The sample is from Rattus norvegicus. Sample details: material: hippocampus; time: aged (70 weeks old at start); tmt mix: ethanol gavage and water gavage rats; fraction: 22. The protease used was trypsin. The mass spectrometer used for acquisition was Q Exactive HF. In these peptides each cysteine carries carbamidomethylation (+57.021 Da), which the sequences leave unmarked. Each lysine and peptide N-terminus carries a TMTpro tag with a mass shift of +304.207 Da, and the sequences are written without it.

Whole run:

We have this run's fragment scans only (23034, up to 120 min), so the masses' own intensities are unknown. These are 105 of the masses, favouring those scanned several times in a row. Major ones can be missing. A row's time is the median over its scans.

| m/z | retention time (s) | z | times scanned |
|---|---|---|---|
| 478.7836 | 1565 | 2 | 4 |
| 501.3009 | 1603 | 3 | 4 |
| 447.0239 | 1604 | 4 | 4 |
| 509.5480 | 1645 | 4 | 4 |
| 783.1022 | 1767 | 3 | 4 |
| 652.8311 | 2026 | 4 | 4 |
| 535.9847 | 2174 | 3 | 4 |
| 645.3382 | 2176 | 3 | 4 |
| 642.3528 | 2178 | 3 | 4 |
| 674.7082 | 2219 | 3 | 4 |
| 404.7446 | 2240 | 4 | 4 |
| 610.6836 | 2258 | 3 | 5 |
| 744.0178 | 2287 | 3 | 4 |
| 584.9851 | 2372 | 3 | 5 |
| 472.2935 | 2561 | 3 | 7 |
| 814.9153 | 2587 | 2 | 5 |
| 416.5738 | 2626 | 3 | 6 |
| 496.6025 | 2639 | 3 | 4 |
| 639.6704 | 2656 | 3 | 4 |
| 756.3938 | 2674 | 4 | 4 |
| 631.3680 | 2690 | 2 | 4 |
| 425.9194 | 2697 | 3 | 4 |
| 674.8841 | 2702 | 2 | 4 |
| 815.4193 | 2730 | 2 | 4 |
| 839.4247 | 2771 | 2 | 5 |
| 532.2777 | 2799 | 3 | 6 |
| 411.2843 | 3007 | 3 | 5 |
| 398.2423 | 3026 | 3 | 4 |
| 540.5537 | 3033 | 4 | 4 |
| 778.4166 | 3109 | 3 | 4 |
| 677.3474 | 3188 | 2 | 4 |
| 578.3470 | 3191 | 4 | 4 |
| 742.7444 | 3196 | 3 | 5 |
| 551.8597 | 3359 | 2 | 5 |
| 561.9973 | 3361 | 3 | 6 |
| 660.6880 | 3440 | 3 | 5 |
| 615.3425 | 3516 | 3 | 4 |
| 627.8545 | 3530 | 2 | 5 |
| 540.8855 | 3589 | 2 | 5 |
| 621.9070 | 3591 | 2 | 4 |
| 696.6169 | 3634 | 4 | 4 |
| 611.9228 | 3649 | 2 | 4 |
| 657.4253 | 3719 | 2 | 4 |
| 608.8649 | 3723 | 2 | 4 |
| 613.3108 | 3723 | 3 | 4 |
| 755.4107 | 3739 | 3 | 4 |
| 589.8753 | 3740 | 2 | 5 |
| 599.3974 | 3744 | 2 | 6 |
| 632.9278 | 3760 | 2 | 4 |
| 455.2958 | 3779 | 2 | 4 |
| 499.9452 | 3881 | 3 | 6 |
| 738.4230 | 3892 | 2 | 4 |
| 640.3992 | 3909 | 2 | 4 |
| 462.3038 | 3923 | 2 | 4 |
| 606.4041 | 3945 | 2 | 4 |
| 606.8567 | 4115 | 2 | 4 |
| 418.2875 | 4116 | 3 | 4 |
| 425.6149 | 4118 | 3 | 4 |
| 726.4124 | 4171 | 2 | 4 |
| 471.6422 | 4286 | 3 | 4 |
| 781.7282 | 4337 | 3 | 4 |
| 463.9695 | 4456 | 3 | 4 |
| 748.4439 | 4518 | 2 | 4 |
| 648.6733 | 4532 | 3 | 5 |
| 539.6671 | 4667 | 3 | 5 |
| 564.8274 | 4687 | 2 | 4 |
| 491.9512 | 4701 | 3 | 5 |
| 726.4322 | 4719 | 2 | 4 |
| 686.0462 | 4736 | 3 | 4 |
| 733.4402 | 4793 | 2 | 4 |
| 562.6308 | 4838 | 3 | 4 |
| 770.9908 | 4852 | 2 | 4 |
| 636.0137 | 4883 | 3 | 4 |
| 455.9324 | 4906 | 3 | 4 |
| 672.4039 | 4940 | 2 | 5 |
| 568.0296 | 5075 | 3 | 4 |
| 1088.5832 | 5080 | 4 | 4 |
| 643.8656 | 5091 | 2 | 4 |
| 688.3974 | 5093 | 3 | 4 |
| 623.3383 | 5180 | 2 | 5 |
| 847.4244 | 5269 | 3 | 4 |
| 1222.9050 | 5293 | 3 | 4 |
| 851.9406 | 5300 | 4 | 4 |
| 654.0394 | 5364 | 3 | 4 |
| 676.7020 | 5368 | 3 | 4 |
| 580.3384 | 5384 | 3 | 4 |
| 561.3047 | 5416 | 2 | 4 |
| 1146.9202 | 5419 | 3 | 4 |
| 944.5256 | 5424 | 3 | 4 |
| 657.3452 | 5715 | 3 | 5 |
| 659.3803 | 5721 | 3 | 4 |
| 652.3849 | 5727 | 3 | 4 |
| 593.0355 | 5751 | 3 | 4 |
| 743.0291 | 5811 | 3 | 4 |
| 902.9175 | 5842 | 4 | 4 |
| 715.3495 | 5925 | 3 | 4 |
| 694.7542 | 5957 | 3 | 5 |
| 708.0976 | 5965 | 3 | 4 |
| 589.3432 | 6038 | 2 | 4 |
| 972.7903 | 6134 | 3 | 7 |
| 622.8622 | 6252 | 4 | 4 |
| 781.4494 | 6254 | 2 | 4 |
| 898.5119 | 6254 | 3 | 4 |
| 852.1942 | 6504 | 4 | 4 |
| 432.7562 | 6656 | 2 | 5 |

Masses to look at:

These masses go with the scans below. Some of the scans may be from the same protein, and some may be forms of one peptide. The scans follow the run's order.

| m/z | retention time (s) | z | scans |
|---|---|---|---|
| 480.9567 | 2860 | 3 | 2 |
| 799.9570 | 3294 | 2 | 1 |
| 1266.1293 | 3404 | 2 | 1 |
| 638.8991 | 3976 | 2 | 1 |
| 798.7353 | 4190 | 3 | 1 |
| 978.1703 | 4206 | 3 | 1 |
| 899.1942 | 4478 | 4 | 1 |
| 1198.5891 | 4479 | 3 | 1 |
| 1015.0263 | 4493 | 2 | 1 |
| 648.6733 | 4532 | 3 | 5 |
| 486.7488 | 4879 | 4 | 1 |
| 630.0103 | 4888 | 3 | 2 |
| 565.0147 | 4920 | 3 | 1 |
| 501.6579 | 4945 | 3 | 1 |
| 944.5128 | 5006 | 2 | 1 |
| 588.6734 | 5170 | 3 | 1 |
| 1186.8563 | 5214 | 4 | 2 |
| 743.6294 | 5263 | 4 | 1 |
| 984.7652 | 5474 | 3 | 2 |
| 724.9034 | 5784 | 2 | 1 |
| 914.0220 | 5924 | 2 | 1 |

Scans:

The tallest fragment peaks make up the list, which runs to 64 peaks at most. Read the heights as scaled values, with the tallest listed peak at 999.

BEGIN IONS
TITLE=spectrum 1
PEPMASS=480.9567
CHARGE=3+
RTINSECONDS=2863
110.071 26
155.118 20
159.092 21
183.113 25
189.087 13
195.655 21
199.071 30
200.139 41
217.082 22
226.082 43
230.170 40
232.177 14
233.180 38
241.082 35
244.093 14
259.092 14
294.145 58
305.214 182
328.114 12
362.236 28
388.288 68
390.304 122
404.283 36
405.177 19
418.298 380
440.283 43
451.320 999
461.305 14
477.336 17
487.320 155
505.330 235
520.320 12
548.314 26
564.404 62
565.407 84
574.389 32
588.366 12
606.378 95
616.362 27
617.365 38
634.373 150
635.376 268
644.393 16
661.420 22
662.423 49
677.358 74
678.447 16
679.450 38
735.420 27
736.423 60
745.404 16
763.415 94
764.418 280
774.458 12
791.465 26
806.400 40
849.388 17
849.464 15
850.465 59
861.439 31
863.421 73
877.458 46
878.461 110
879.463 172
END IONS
Assignments: 451.320 y1 | 564.404 y2 | 678.447 y3 | 418.298 b1 | 505.330 b2 | 634.373 b3 | 763.415 b4 | 877.458 b5 | 661.420 y3-NH3 | 487.320 b2-H2O | 616.362 b3-H2O | 745.404 b4-H2O | 390.304 a1 | 477.336 a2 | 606.378 a3 | 735.420 a4 | 849.464 a5 | 189.087 internal SE-CO | 199.071 internal SE-H2O | 217.082 internal SE | 226.082 internal EN-H2O | 241.082 internal EE-H2O | 244.093 internal EN | 259.092 internal EE | 305.214 intact tag
Putative peptide: ISEENIK (near certain)
Protein: AP-2 complex subunit mu (Ap2m1, P84092)

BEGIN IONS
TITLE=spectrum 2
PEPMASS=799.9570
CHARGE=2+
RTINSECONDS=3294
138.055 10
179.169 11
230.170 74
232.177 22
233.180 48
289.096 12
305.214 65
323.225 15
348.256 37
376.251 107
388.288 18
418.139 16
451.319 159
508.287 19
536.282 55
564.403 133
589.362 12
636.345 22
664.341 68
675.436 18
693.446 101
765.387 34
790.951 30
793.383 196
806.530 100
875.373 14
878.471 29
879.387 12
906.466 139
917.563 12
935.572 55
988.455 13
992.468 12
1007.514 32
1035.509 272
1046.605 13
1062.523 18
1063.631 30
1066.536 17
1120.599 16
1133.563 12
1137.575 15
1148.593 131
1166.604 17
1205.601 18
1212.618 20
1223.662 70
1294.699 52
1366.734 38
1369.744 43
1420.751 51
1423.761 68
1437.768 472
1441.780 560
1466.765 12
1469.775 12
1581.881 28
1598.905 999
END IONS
Assignments: 451.319 y1 | 564.403 y2 | 693.446 y3 | 806.530 y4 | 935.572 y5 | 1063.631 y6 | 1223.662 y7 | 376.251 b1 | 536.282 b2 | 664.341 b3 | 793.383 b4 | 906.466 b5 | 1035.509 b6 | 1148.593 b7 | 675.436 y3-H2O | 917.563 y5-H2O | 1046.605 y6-NH3 | 348.256 a1 | 508.287 a2 | 636.345 a3 | 765.387 a4 | 878.471 a5 | 1007.514 a6 | 1120.599 a7 | 790.951 parent-H2O 2+ | 1598.905 parent | 418.139 internal CQE | 305.214 intact tag
Putative peptide: ACQELELK (near certain)
Protein: Succinate--CoA ligase [GDP-forming] subunit beta, mitochondrial (Suclg2, A0A8I6AHY6)

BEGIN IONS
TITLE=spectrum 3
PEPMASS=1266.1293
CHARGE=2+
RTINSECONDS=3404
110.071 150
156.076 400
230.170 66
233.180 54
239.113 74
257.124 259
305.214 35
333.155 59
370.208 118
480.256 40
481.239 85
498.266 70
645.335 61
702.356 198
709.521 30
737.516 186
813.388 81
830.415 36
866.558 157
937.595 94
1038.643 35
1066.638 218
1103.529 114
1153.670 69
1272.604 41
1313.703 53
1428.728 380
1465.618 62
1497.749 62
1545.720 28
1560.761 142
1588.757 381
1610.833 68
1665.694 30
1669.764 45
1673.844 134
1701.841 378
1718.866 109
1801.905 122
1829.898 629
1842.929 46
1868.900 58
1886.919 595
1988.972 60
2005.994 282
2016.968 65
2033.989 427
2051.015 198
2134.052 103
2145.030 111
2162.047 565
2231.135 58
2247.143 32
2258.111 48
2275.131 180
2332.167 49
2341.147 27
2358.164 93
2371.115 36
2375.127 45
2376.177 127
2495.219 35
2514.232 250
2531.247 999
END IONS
Assignments: 156.076 y1 | 257.124 y2 | 370.208 y3 | 498.266 y4 | 645.335 y5 | 702.356 y6 | 830.415 y7 | 1103.529 y9 | 1465.618 y12 | 1665.694 y14 | 737.516 b1 | 866.558 b2 | 937.595 b3 | 1066.638 b4 | 1153.670 b5 | 1313.703 b6 | 1428.728 b7 | 1588.757 b8 | 1701.841 b9 | 1829.898 b10 | 1886.919 b11 | 2033.989 b12 | 2162.047 b13 | 2275.131 b14 | 2376.177 b15 | 239.113 y2-H2O | 480.256 y4-H2O | 481.239 y4-NH3 | 813.388 y7-NH3 | 1868.900 b11-H2O | 2016.968 b12-NH3 | 2145.030 b13-NH3 | 2258.111 b14-NH3 | 2358.164 b15-H2O | 709.521 a1 | 1038.643 a4 | 1560.761 a8 | 1673.844 a9 | 1801.905 a10 | 2005.994 a12 | 2134.052 a13 | 2247.143 a14 | 2531.247 parent | 333.155 internal QGF | 110.071 imm(H) | 305.214 intact tag
Putative peptide: KEAESCDCLQGFQLTH (near certain)
Protein: Tubulin beta-4B chain (Tubb4b, Q6P9T8) (or a close relative)

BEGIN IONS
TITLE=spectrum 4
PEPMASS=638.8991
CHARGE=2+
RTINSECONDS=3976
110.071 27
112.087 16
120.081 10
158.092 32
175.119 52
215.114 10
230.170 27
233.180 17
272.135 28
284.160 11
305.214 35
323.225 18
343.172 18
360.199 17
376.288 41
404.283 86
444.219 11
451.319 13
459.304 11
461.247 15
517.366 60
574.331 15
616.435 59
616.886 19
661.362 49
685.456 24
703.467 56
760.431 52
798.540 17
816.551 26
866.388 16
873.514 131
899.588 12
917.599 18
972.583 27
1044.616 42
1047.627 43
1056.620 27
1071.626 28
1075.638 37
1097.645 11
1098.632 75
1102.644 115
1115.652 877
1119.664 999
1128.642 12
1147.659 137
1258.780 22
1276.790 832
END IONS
Assignments: 175.119 y1 | 360.199 y4 | 461.247 y5 | 574.331 y6 | 661.362 y7 | 760.431 y8 | 873.514 y9 | 404.283 b1 | 517.366 b2 | 616.435 b3 | 703.467 b4 | 816.551 b5 | 917.599 b6 | 158.092 y1-NH3 | 215.114 y2-NH3 | 272.135 y3-NH3 | 343.172 y4-NH3 | 444.219 y5-NH3 | 685.456 b4-H2O | 798.540 b5-H2O | 899.588 b6-H2O | 376.288 a1 | 1276.790 parent | 112.087 imm(R-NH3) | 305.214 intact tag
Putative peptide: VLVSLTAGGR (near certain)
Protein: Annexin A4 (Anxa4, P55260)

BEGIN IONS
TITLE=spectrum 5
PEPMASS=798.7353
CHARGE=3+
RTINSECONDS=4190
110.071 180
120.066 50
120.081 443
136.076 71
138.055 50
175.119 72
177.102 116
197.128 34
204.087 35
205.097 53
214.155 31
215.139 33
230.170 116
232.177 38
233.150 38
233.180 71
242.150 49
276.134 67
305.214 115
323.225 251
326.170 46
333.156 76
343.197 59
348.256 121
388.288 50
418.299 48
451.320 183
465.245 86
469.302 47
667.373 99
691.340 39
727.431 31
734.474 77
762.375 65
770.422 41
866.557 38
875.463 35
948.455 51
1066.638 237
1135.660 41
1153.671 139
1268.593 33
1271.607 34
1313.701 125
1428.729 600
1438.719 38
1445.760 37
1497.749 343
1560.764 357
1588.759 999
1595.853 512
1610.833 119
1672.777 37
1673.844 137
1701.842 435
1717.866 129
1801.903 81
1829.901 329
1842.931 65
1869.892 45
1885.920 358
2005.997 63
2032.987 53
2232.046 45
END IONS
Relative to scan 3, this peptide measures about 137.06 Da lighter. The peaks in common include that scan's b2, b4, b5, b6, b7, b8, b9 and b10. Moved by the same mass: scan 3's y2 to 120.066 (y1 here), y3 to 233.150 (y2 here).
Assignments: 120.066 y1 | 233.150 y2 | 866.557 b2 | 469.302 b3 2+ | 1066.638 b4 | 1153.671 b5 | 1313.701 b6 | 1428.729 b7 | 1588.759 b8 | 1701.842 b9 | 1829.901 b10 | 215.139 y2-H2O | 343.197 y3-H2O | 948.455 y8-H2O | 1135.660 b5-H2O | 1869.892 b11-NH3 | 1560.764 a8 | 1673.844 a9 | 1801.903 a10 | 177.102 internal GF-CO | 205.097 internal GF | 214.155 internal LQ-CO | 242.150 internal LQ | 276.134 internal FQ | 333.156 internal QGF | 120.081 imm(F) | 305.214 intact tag
Putative peptide: KEAESCDCLQGFQLT (near certain)
Protein: Tubulin beta-4B chain (Tubb4b, Q6P9T8) (or a close relative)

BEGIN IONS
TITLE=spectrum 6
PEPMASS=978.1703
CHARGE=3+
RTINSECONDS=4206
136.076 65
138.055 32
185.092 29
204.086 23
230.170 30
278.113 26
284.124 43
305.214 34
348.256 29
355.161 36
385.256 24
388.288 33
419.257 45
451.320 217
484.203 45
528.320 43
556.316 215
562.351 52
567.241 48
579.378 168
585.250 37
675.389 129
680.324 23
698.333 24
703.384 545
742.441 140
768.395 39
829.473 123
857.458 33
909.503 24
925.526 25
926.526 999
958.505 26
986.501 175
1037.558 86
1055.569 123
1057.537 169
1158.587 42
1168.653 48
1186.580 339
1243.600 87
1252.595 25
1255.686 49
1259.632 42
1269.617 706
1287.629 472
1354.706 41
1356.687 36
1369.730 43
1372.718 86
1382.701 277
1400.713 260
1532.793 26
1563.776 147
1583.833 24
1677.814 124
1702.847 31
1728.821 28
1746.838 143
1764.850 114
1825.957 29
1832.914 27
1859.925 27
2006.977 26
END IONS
Assignments: 451.320 y1 | 579.378 y2 | 742.441 y3 | 829.473 y4 | 926.526 y5 | 1055.569 y6 | 1168.653 y7 | 1255.686 y8 | 1369.730 y9 | 1532.793 y10 | 419.257 b1 | 556.316 b2 | 703.384 b3 | 857.458 b5 | 986.501 b6 | 1057.537 b7 | 1186.580 b8 | 1287.629 b9 | 1400.713 b10 | 1563.776 b11 | 1677.814 b12 | 1764.850 b13 | 2006.977 b15 | 562.351 y2-NH3 | 909.503 y5-NH3 | 1037.558 y6-H2O | 1269.617 b9-H2O | 1382.701 b10-H2O | 1746.838 b13-H2O | 1859.925 b14-H2O | 528.320 a2 | 675.389 a3 | 958.505 a6 | 1158.587 a8 | 1259.632 a9 | 1372.718 a10 | 185.092 internal PS | 278.113 internal YN | 284.124 internal PGE | 355.161 internal PGEA | 484.203 internal PGEAE | 585.250 internal PGEAET | 136.076 imm(Y) | 305.214 intact tag
Putative peptide: NHFPGEAETLYNSLEPSYQK (near certain)
Protein: Cytoplasmic linker associated protein 2 (Clasp2, A0A8I5ZKF9)

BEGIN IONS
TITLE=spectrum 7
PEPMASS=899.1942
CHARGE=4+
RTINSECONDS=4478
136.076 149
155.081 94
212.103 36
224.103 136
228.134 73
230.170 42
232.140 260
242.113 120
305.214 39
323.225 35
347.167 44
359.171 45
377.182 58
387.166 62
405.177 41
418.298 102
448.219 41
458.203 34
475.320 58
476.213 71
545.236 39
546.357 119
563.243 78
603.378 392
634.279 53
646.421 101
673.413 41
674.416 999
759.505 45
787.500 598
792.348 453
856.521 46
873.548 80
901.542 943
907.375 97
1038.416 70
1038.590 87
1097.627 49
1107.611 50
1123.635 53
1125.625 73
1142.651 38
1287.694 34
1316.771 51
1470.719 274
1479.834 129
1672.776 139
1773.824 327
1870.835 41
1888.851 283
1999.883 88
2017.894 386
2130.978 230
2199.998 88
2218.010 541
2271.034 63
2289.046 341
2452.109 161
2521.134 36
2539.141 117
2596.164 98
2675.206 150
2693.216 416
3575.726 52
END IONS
Assignments: 232.140 y2 | 347.167 y3 | 476.213 y4 | 563.243 y5 | 634.279 y6 | 792.348 y8 | 907.375 y9 | 1038.416 y10 | 1470.719 y11 | 1672.776 y13 | 1773.824 y14 | 1888.851 y15 | 2017.894 y16 | 2130.978 y17 | 2218.010 y18 | 2289.046 y19 | 2452.109 y20 | 2539.141 y21 | 2596.164 y22 | 2693.216 y23 | 418.298 b1 | 475.320 b2 | 546.357 b3 | 603.378 b4 | 674.416 b5 | 787.500 b6 | 901.542 b7 | 1142.651 b10 | 458.203 y4-H2O | 545.236 y5-H2O | 1870.835 y15-H2O | 1999.883 y16-H2O | 2199.998 y18-H2O | 2271.034 y19-H2O | 2521.134 y21-H2O | 2675.206 y23-H2O | 1038.590 b9-NH3 | 1125.625 b10-NH3 | 1287.694 b11-H2O | 646.421 a5 | 759.505 a6 | 873.548 a7 | 155.081 internal PG | 212.103 internal NP | 224.103 internal PGS-H2O | 228.134 internal LN | 242.113 internal PGS | 405.177 internal PGSY | 136.076 imm(Y) | 305.214 intact tag
Putative peptide: LGAGALNPGSYASLEDTSDKMDGTASEDGR (near certain)
Protein: Cytoplasmic linker associated protein 2 (Clasp2, A0A8I5ZKF9)

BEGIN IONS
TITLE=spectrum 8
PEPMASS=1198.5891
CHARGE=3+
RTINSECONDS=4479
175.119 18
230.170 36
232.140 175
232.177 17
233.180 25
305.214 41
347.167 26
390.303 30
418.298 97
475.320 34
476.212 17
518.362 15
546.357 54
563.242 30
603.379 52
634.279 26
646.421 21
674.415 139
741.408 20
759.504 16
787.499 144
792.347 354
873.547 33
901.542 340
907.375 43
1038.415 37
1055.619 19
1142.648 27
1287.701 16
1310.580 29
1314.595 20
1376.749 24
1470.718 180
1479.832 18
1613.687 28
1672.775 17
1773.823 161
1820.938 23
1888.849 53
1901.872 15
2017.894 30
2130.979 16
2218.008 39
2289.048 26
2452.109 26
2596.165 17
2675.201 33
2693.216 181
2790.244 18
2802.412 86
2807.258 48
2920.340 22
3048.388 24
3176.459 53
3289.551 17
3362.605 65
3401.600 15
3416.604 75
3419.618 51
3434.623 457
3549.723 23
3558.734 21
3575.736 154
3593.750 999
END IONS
Same neutral mass as scan 7, in a different charge state and at about the same time. Shared peaks include scan 7's y15, y16, y17, y18, y19, y20, y22 and y23.
Assignments: 175.119 y1 | 232.140 y2 | 347.167 y3 | 476.212 y4 | 563.242 y5 | 634.279 y6 | 792.347 y8 | 907.375 y9 | 1038.415 y10 | 1470.718 y11 | 1672.775 y13 | 1773.823 y14 | 1888.849 y15 | 2017.894 y16 | 2130.979 y17 | 2218.008 y18 | 2289.048 y19 | 2452.109 y20 | 2596.165 y22 | 2693.216 y23 | 2807.258 y24 | 2920.340 y25 | 3048.388 y27 | 3176.459 y29 | 418.298 b1 | 475.320 b2 | 546.357 b3 | 603.379 b4 | 674.415 b5 | 787.499 b6 | 901.542 b7 | 1055.619 b9 | 1142.648 b10 | 1376.749 b12 | 1820.938 b16 | 2802.412 b22 | 3362.605 b28 | 3419.618 b29 | 2675.201 y23-H2O | 2790.244 y24-NH3 | 1287.701 b11-H2O | 3401.600 b29-H2O | 390.303 a1 | 518.362 a3 | 646.421 a5 | 759.504 a6 | 873.547 a7 | 3593.750 parent | 305.214 intact tag
Putative peptide: LGAGALNPGSYASLEDTSDKMDGTASEDGR (near certain)
Protein: Cytoplasmic linker associated protein 2 (Clasp2, A0A8I5ZKF9)

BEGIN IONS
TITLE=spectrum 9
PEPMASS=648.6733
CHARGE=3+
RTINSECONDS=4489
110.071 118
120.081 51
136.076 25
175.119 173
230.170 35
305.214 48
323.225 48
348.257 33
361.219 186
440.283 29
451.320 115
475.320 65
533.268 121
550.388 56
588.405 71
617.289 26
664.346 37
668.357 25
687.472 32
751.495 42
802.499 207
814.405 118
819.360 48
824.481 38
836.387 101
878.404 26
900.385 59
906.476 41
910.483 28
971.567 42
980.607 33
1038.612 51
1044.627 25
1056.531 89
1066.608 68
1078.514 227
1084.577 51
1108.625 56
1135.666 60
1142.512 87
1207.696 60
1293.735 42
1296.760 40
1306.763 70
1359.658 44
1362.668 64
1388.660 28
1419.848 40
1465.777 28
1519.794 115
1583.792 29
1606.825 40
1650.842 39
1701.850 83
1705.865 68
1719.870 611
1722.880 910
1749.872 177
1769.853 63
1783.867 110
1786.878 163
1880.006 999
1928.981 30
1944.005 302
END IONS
Assignments: 175.119 y1 | 361.219 y3 | 878.404 y8 | 1142.512 y10 | 475.320 b2 | 588.405 b3 | 687.472 b4 | 802.499 b5 | 1066.608 b7 | 1583.792 b12 | 814.405 y8-CH4SO | 1078.514 y10-CH4SO | 1519.794 b12-CH4SO | 1606.825 b13-CH4SO | 348.257 a1 | 1038.612 a7 | 1944.005 parent | 305.214 intact tag
Putative peptide: AVLVDLEPGTM[+15.9949]DSVR plus a sodium ion in place of a proton (+21.982 Da), site not determined (long shot) / AVLVDLEP[+15.9949]GTMDSVR plus a sodium ion in place of a proton (+21.982 Da), site not determined (long shot)
Protein: Tubulin beta-4B chain (Tubb4b, Q6P9T8), if the peptide is right

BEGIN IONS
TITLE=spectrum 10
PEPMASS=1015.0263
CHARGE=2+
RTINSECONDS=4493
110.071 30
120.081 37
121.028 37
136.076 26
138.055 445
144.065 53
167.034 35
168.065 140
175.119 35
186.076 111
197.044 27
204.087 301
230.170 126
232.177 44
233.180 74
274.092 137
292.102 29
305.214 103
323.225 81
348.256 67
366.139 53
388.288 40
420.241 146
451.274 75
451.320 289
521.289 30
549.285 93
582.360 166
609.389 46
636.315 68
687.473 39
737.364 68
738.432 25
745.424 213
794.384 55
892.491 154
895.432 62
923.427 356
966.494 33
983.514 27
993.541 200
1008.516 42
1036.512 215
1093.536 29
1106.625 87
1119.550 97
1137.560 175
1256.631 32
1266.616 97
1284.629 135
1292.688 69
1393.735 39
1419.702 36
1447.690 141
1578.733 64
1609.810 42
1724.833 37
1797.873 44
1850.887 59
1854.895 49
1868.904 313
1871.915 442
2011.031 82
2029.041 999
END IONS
Assignments: 451.320 y1 | 582.360 y2 | 745.424 y3 | 892.491 y4 | 993.541 y5 | 1106.625 y6 | 1292.688 y8 | 1393.735 y9 | 1609.810 y11 | 420.241 b1 | 549.285 b2 | 636.315 b3 | 737.364 b4 | 794.384 b5 | 923.427 b6 | 1036.512 b7 | 1137.560 b8 | 1284.629 b9 | 1447.690 b10 | 1578.733 b11 | 1119.550 b8-H2O | 1266.616 b9-H2O | 521.289 a2 | 895.432 a6 | 1008.516 a7 | 1256.631 a9 | 1419.702 a10 | 2029.041 parent | 120.081 imm(F) | 136.076 imm(Y) | 305.214 intact tag
Putative peptide: DESTGEITFYMK (near certain)
Protein: Phospholipid-transporting ATPase (Atp9a, A0A8I6GI47)

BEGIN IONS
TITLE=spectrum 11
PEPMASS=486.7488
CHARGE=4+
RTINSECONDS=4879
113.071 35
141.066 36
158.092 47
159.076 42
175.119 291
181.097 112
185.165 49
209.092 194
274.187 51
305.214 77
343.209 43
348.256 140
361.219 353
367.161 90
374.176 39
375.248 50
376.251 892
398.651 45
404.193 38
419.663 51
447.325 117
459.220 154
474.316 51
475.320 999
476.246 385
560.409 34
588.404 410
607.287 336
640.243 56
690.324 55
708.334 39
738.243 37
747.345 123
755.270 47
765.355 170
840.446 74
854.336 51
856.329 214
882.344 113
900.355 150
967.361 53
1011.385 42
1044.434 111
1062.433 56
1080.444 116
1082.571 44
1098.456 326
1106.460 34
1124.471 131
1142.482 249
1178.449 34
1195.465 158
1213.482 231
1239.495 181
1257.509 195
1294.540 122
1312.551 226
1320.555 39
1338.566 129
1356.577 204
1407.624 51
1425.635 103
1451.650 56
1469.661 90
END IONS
Assignments: 175.119 y1 | 274.187 y2 | 361.219 y3 | 476.246 y4 | 607.287 y5 | 708.334 y6 | 765.355 y7 | 1142.482 y10 | 1257.509 y11 | 1356.577 y12 | 1469.661 y13 | 376.251 b1 | 475.320 b2 | 588.404 b3 | 1082.571 b7 | 158.092 y1-NH3 | 343.209 y3-H2O | 459.220 y4-NH3 | 690.324 y6-H2O | 747.345 y7-H2O | 374.176 y7-H2O 2+ | 1011.385 y9-H2O | 1124.471 y10-H2O | 1239.495 y11-H2O | 1338.566 y12-H2O | 1451.650 y13-H2O | 348.256 a1 | 447.325 a2 | 560.409 a3 | 141.066 internal GT-H2O | 159.076 internal GT | 305.214 intact tag
Putative peptide: AVLVDLEPGTMDSVR with a calcium ion in place of two protons (+37.947 Da); the site is not settled (very likely)
Protein: Tubulin beta-4B chain (Tubb4b, Q6P9T8)

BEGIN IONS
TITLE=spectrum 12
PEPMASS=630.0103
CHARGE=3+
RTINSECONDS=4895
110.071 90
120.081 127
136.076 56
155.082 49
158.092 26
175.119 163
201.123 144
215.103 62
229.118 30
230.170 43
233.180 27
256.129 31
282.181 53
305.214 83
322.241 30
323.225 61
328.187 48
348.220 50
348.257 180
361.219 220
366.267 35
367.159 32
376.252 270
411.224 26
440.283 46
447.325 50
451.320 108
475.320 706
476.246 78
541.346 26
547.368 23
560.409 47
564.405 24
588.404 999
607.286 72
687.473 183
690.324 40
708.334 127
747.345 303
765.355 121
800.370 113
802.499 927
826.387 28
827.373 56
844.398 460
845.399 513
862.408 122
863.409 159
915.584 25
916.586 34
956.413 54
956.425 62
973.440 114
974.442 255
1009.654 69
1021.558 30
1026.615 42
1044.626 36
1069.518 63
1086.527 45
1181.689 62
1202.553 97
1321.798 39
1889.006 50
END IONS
Assignments: none
Putative peptide: unassigned

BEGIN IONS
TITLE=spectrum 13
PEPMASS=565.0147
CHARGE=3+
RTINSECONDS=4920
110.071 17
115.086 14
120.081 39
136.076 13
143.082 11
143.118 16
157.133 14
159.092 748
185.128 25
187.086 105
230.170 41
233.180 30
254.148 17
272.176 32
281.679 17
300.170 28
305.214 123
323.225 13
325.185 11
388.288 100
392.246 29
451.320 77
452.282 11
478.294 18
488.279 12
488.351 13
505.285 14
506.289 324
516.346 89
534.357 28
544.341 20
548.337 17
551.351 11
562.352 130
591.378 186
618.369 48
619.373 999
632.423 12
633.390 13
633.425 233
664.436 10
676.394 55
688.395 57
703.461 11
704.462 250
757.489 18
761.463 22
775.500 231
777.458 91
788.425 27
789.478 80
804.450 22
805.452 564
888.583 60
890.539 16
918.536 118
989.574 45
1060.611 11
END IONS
Assignments: 451.320 y1 | 534.357 y2 | 633.425 y3 | 704.462 y4 | 775.500 y5 | 888.583 y6 | 392.246 b1 | 506.289 b2 | 619.373 b3 | 805.452 b4 | 918.536 b5 | 989.574 b6 | 1060.611 b7 | 516.346 y2-H2O | 757.489 y5-H2O | 488.279 b2-H2O | 788.425 b4-NH3 | 478.294 a2 | 591.378 a3 | 777.458 a4 | 890.539 a5 | 115.086 internal AA-CO | 143.082 internal AA | 157.133 internal LA-CO | 185.128 internal LA | 254.148 internal AVT[-18.0106] | 272.176 internal IW-CO | 300.170 internal IW | 325.185 internal AAVT[-18.0106] | 159.092 imm(W) | 305.214 intact tag
Putative peptide: SNIWLAAVT[-18.0106]K (very likely)
Protein: AP-2 complex subunit mu (Ap2m1, P84092)

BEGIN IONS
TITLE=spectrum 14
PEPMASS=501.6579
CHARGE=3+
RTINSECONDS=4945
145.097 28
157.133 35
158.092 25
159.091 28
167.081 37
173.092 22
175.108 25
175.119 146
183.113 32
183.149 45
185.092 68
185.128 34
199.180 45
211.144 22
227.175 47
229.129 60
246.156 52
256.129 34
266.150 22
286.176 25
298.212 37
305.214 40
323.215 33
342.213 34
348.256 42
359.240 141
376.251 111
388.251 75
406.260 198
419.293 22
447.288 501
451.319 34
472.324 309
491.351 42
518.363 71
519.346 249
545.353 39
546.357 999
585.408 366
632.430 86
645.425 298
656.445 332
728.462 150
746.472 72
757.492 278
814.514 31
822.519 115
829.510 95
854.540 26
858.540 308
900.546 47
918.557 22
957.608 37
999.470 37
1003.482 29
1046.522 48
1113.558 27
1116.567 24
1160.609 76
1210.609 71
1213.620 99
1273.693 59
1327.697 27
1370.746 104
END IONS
Assignments: 175.119 y1 | 246.156 y2 | 359.240 y3 | 472.324 y4 | 585.408 y5 | 656.445 y6 | 757.492 y7 | 858.540 y8 | 957.608 y9 | 376.251 b1 | 447.288 b2 | 546.357 b3 | 645.425 b4 | 746.472 b5 | 918.557 b7 | 158.092 y1-NH3 | 229.129 y2-NH3 | 342.213 y3-NH3 | 728.462 b5-H2O | 829.510 b6-H2O | 900.546 b7-H2O | 348.256 a1 | 419.293 a2 | 518.363 a3 | 145.097 internal TA-CO | 157.133 internal AI-CO | 173.092 internal TA | 185.128 internal AI | 199.180 internal IL-CO | 227.175 internal IL | 286.176 internal TAI | 298.212 internal AIL | 305.214 intact tag
Putative peptide: AAVVTTAILIAR (near certain)
Protein: Glia-derived nexin (Serpine2, P07092)

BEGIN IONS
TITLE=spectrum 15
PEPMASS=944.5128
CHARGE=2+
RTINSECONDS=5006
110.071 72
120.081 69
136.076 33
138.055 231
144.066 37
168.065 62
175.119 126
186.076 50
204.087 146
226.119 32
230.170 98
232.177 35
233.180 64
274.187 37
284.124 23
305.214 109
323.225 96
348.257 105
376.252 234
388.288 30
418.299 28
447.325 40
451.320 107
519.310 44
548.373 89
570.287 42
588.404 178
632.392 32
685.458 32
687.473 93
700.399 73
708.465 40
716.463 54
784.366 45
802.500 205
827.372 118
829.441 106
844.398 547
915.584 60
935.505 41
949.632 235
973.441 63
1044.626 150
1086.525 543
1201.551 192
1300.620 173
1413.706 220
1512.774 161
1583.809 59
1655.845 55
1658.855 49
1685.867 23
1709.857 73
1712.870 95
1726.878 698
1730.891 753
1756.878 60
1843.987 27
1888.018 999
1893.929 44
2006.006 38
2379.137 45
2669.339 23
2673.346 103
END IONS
Assignments: 175.119 y1 | 274.187 y2 | 844.398 y8 | 973.441 y9 | 1086.525 y10 | 1201.551 y11 | 1300.620 y12 | 1413.706 y13 | 1512.774 y14 | 376.252 b1 | 588.404 b3 | 687.473 b4 | 802.500 b5 | 915.584 b6 | 1044.626 b7 | 827.372 y8-NH3 | 348.257 a1 | 447.325 a2 | 935.505 parent-H2O 2+ | 1888.018 parent | 284.124 internal EPG | 305.214 intact tag
Putative peptide: AVLVDLEPGT[-18.0106]MDSVR (long shot) / AVLVDLEPGTMDS[-18.0106]VR (long shot) / AVLVDLEPGTMD[-18.0106]SVR (long shot)
Protein: Tubulin beta-4B chain (Tubb4b, Q6P9T8)

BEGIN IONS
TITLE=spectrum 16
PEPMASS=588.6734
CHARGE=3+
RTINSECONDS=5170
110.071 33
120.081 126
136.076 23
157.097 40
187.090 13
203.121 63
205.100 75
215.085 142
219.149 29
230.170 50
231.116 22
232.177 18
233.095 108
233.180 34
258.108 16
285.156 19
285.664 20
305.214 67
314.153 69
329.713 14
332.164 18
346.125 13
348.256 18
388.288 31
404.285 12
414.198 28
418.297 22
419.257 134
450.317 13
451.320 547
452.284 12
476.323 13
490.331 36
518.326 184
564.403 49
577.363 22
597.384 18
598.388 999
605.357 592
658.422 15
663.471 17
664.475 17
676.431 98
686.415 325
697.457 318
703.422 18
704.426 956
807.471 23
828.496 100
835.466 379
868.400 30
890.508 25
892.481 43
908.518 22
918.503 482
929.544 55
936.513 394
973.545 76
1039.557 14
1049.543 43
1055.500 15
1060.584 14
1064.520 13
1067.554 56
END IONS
Assignments: 451.320 y1 | 598.388 y2 | 697.457 y3 | 828.496 y4 | 929.544 y5 | 1060.584 y6 | 419.257 b1 | 518.326 b2 | 605.357 b3 | 704.426 b4 | 835.466 b5 | 936.513 b6 | 1067.554 b7 | 686.415 b4-H2O | 918.503 b6-H2O | 1049.543 b7-H2O | 490.331 a2 | 577.363 a3 | 676.431 a4 | 807.471 a5 | 908.518 a6 | 1039.557 a7 | 203.121 internal VM-CO | 205.100 internal MT-CO | 215.085 internal MT-H2O | 231.116 internal VM | 233.095 internal MT | 314.153 internal VMT-H2O | 332.164 internal VMT | 120.081 imm(F) | 305.214 intact tag
Putative peptide: NVSVMTMVFK (near certain)
Protein: Translation initiation factor eIF2B subunit epsilon (Eif2b5, Q64350)

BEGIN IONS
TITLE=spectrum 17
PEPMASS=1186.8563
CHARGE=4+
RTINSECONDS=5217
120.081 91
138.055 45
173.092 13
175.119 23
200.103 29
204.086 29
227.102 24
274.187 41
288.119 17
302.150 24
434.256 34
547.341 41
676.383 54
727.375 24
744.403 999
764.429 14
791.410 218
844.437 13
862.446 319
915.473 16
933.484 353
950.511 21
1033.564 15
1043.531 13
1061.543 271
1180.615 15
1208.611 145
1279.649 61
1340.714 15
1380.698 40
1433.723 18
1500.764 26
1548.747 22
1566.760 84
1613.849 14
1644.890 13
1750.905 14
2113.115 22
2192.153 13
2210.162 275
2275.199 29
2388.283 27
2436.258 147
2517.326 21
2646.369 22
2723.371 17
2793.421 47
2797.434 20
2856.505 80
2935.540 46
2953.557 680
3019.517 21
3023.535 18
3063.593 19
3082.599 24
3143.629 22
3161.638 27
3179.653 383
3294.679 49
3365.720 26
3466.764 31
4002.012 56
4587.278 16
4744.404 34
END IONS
Assignments: none
Putative peptide: unknown

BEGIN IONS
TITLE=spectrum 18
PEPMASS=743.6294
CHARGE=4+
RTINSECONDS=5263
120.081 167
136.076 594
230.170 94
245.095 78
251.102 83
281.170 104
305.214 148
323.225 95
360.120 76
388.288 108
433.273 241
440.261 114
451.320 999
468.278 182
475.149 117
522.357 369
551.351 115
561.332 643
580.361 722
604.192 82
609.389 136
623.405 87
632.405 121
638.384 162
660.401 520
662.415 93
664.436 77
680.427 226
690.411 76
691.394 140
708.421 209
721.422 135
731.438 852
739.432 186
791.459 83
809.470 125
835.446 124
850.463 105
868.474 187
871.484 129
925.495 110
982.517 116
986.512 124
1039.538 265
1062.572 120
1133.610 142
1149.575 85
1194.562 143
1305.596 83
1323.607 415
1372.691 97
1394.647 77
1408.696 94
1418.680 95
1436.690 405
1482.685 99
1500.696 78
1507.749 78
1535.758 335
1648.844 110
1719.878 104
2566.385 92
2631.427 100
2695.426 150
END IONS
Assignments: 451.320 y1 | 522.357 y2 | 623.405 y3 | 680.427 y4 | 809.470 y5 | 468.278 b1 | 638.384 b3 | 739.432 b4 | 868.474 b5 | 925.495 b6 | 982.517 b7 | 1039.538 b8 | 1500.696 b12 | 662.415 y4-H2O | 791.459 y5-H2O | 721.422 b4-H2O | 850.463 b5-H2O | 1482.685 b12-H2O | 120.081 imm(F) | 136.076 imm(Y) | 305.214 intact tag
Putative peptide: YIGTEGGGMDQSISFLAEEGTAK isolated at M+2 (likely) / YIGTEGGGMDQ[+0.9840]SISFLAEEGTAK isolated at M+1 (long shot)
Protein: N-acetylgalactosamine kinase (Galk2, Q5XIG6)

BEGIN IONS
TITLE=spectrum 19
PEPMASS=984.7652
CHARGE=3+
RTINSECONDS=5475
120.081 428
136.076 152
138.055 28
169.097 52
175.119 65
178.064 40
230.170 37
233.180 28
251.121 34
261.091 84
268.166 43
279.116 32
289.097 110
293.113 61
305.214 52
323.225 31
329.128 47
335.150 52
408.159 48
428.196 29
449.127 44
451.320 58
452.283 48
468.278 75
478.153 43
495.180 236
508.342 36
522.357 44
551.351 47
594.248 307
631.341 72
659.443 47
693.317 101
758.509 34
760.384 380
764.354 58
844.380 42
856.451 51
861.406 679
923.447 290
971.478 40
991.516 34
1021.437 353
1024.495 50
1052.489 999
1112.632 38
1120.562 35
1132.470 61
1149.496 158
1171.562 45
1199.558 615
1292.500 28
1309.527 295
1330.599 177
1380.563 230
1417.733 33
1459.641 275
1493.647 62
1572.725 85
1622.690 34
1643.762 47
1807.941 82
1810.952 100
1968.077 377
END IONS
Assignments: 175.119 y1 | 335.150 y2 | 495.180 y3 | 594.248 y4 | 693.317 y5 | 764.354 y6 | 861.406 y7 | 1021.437 y8 | 1149.496 y9 | 1309.527 y10 | 1380.563 y11 | 1493.647 y12 | 1622.690 y13 | 468.278 b1 | 631.341 b2 | 760.384 b3 | 923.447 b4 | 1052.489 b5 | 1199.558 b6 | 1330.599 b7 | 1459.641 b8 | 1572.725 b9 | 1643.762 b10 | 478.153 y3-NH3 | 844.380 y7-NH3 | 1132.470 y9-NH3 | 1292.500 y10-NH3 | 1024.495 a5 | 1171.562 a6 | 169.097 internal PA | 251.121 internal FM-CO | 261.091 internal ME | 268.166 internal PAV | 279.116 internal FM | 289.097 internal CQ | 293.113 internal YE | 329.128 internal CPA | 408.159 internal EFM | 428.196 internal CPAV | 449.127 internal CQC | 120.081 imm(F) | 136.076 imm(Y) | 305.214 intact tag
Putative peptide: YYEYEFMELACQCPAVVCCR (near certain)
Protein: Phospholipid-transporting ATPase (Atp9a, A0A8I6GI47)

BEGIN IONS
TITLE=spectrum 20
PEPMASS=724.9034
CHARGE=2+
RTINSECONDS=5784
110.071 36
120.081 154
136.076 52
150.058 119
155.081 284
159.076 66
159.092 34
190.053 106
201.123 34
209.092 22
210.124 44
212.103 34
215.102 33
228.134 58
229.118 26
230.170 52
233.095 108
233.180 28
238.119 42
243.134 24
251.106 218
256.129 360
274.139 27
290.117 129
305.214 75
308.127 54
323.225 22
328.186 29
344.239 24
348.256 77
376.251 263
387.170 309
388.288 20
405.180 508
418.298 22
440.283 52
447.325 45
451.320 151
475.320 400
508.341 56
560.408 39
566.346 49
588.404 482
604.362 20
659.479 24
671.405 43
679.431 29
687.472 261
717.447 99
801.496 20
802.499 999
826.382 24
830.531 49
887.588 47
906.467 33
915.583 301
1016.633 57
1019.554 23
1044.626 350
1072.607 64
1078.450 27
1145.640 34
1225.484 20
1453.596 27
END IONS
Against scan 11, the neutral mass is about 495.17 Da lighter. The peaks in common include that scan's b1, b2 and b3.
Assignments: 150.058 y1 | 251.106 y2 | 308.127 y3 | 405.180 y4 | 376.251 b1 | 475.320 b2 | 588.404 b3 | 687.472 b4 | 802.499 b5 | 915.583 b6 | 1044.626 b7 | 233.095 y2-H2O | 290.117 y3-H2O | 387.170 y4-H2O | 348.256 a1 | 447.325 a2 | 560.408 a3 | 659.479 a4 | 887.588 a6 | 1016.633 a7 | 155.081 internal PG | 159.076 internal GT | 201.123 internal DL-CO | 215.102 internal VD | 229.118 internal DL | 238.119 internal PGT-H2O | 243.134 internal LE | 256.129 internal PGT | 328.186 internal LVD | 305.214 intact tag
Putative peptide: AVLVDLEPGTM (near certain)
Protein: Tubulin beta-4B chain (Tubb4b, Q6P9T8)

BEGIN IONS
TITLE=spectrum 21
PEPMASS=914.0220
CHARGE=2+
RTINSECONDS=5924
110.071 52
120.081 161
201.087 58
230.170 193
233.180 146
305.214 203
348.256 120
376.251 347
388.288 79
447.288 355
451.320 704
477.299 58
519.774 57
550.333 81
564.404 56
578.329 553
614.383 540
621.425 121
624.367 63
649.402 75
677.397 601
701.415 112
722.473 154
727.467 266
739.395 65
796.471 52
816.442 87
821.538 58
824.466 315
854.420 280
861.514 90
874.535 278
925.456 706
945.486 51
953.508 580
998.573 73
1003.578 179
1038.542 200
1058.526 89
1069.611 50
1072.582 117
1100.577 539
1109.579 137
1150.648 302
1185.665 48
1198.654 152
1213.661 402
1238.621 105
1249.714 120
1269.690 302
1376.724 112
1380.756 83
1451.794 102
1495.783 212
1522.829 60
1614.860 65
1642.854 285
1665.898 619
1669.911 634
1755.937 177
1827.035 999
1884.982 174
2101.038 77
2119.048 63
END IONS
Assignments: 451.320 y1 | 614.383 y2 | 727.467 y3 | 874.535 y4 | 1003.578 y5 | 1150.648 y6 | 1249.714 y7 | 1380.756 y8 | 1451.794 y9 | 376.251 b1 | 447.288 b2 | 578.329 b3 | 677.397 b4 | 824.466 b5 | 953.508 b6 | 1100.577 b7 | 1213.661 b8 | 1376.724 b9 | 348.256 a1 | 550.333 a3 | 649.402 a4 | 796.471 a5 | 1072.582 a7 | 1185.665 a8 | 1827.035 parent | 120.081 imm(F) | 305.214 intact tag
Putative peptide: AAMVFEFLYK (near certain)
Protein: AP-2 complex subunit mu (Ap2m1, P84092)

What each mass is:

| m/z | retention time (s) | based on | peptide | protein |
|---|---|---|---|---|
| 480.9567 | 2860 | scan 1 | ISEENIK | Ap2m1 |
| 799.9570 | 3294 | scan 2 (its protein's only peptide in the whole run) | ACQELELK | Suclg2 (rests on one peptide) |
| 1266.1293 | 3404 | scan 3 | KEAESCDCLQGFQLTH | Tubb4b (or a close relative) |
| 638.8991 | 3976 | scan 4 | VLVSLTAGGR | Anxa4 |
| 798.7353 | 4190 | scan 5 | KEAESCDCLQGFQLT | Tubb4b (or a close relative) |
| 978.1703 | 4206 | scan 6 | NHFPGEAETLYNSLEPSYQK | Clasp2 |
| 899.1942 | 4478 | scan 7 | LGAGALNPGSYASLEDTSDKMDGTASEDGR | Clasp2 |
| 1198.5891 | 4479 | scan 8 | LGAGALNPGSYASLEDTSDKMDGTASEDGR | Clasp2 |
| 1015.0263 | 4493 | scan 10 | DESTGEITFYMK | Atp9a |
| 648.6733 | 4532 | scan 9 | AVLVDLEPGTM[+15.9949]DSVR with a sodium ion in place of a proton (+21.982 Da) (unlocalised) (only a guess) | Tubb4b, if the peptide is right |
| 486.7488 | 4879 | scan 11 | AVLVDLEPGTMDSVR + a calcium ion in place of two protons (+37.947 Da) (site open) | Tubb4b |
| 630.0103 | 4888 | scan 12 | not assigned | - |
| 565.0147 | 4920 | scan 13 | SNIWLAAVT[-18.0106]K | Ap2m1 |
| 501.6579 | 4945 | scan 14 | AAVVTTAILIAR | Serpine2 |
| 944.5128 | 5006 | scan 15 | AVLVDLEPGT[-18.0106]MDSVR (site uncertain) | Tubb4b |
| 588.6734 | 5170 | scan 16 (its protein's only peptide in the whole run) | NVSVMTMVFK | Eif2b5 (rests on one peptide) |
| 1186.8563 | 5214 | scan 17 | not assigned | - |
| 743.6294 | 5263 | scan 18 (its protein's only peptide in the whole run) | YIGTEGGGMDQSISFLAEEGTAK isolated at M+2 (uncertain) | Galk2 (rests on one peptide) |
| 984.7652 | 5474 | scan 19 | YYEYEFMELACQCPAVVCCR | Atp9a |
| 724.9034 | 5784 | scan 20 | AVLVDLEPGTM | Tubb4b |
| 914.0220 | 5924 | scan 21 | AAMVFEFLYK | Ap2m1 |

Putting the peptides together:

- Scans 1, 13 and 21: 3 peptides of AP-2 complex subunit mu (Ap2m1, P84092). These scans cover residues 61-70, 75-84 and 96-102 of its 435 residues.
- Scans 3, 5, 11, 15 and 20: 4 peptides of Tubulin beta-4B chain (Tubb4b, Q6P9T8). These scans cover residues 63-77 and 122-137 of its 445 residues. 2 of the peptides could also come from a close relative. Scan 9 may belong here too.
- Scans 6, 7 and 8: 2 peptides of Cytoplasmic linker associated protein 2 (Clasp2, A0A8I5ZKF9). These scans cover residues 516-535 and 628-657 of its 1534 residues.
- Scans 10 and 19: 2 peptides of Phospholipid-transporting ATPase (Atp9a, A0A8I6GI47). These scans cover residues 615-626 and 798-817 of its 1105 residues.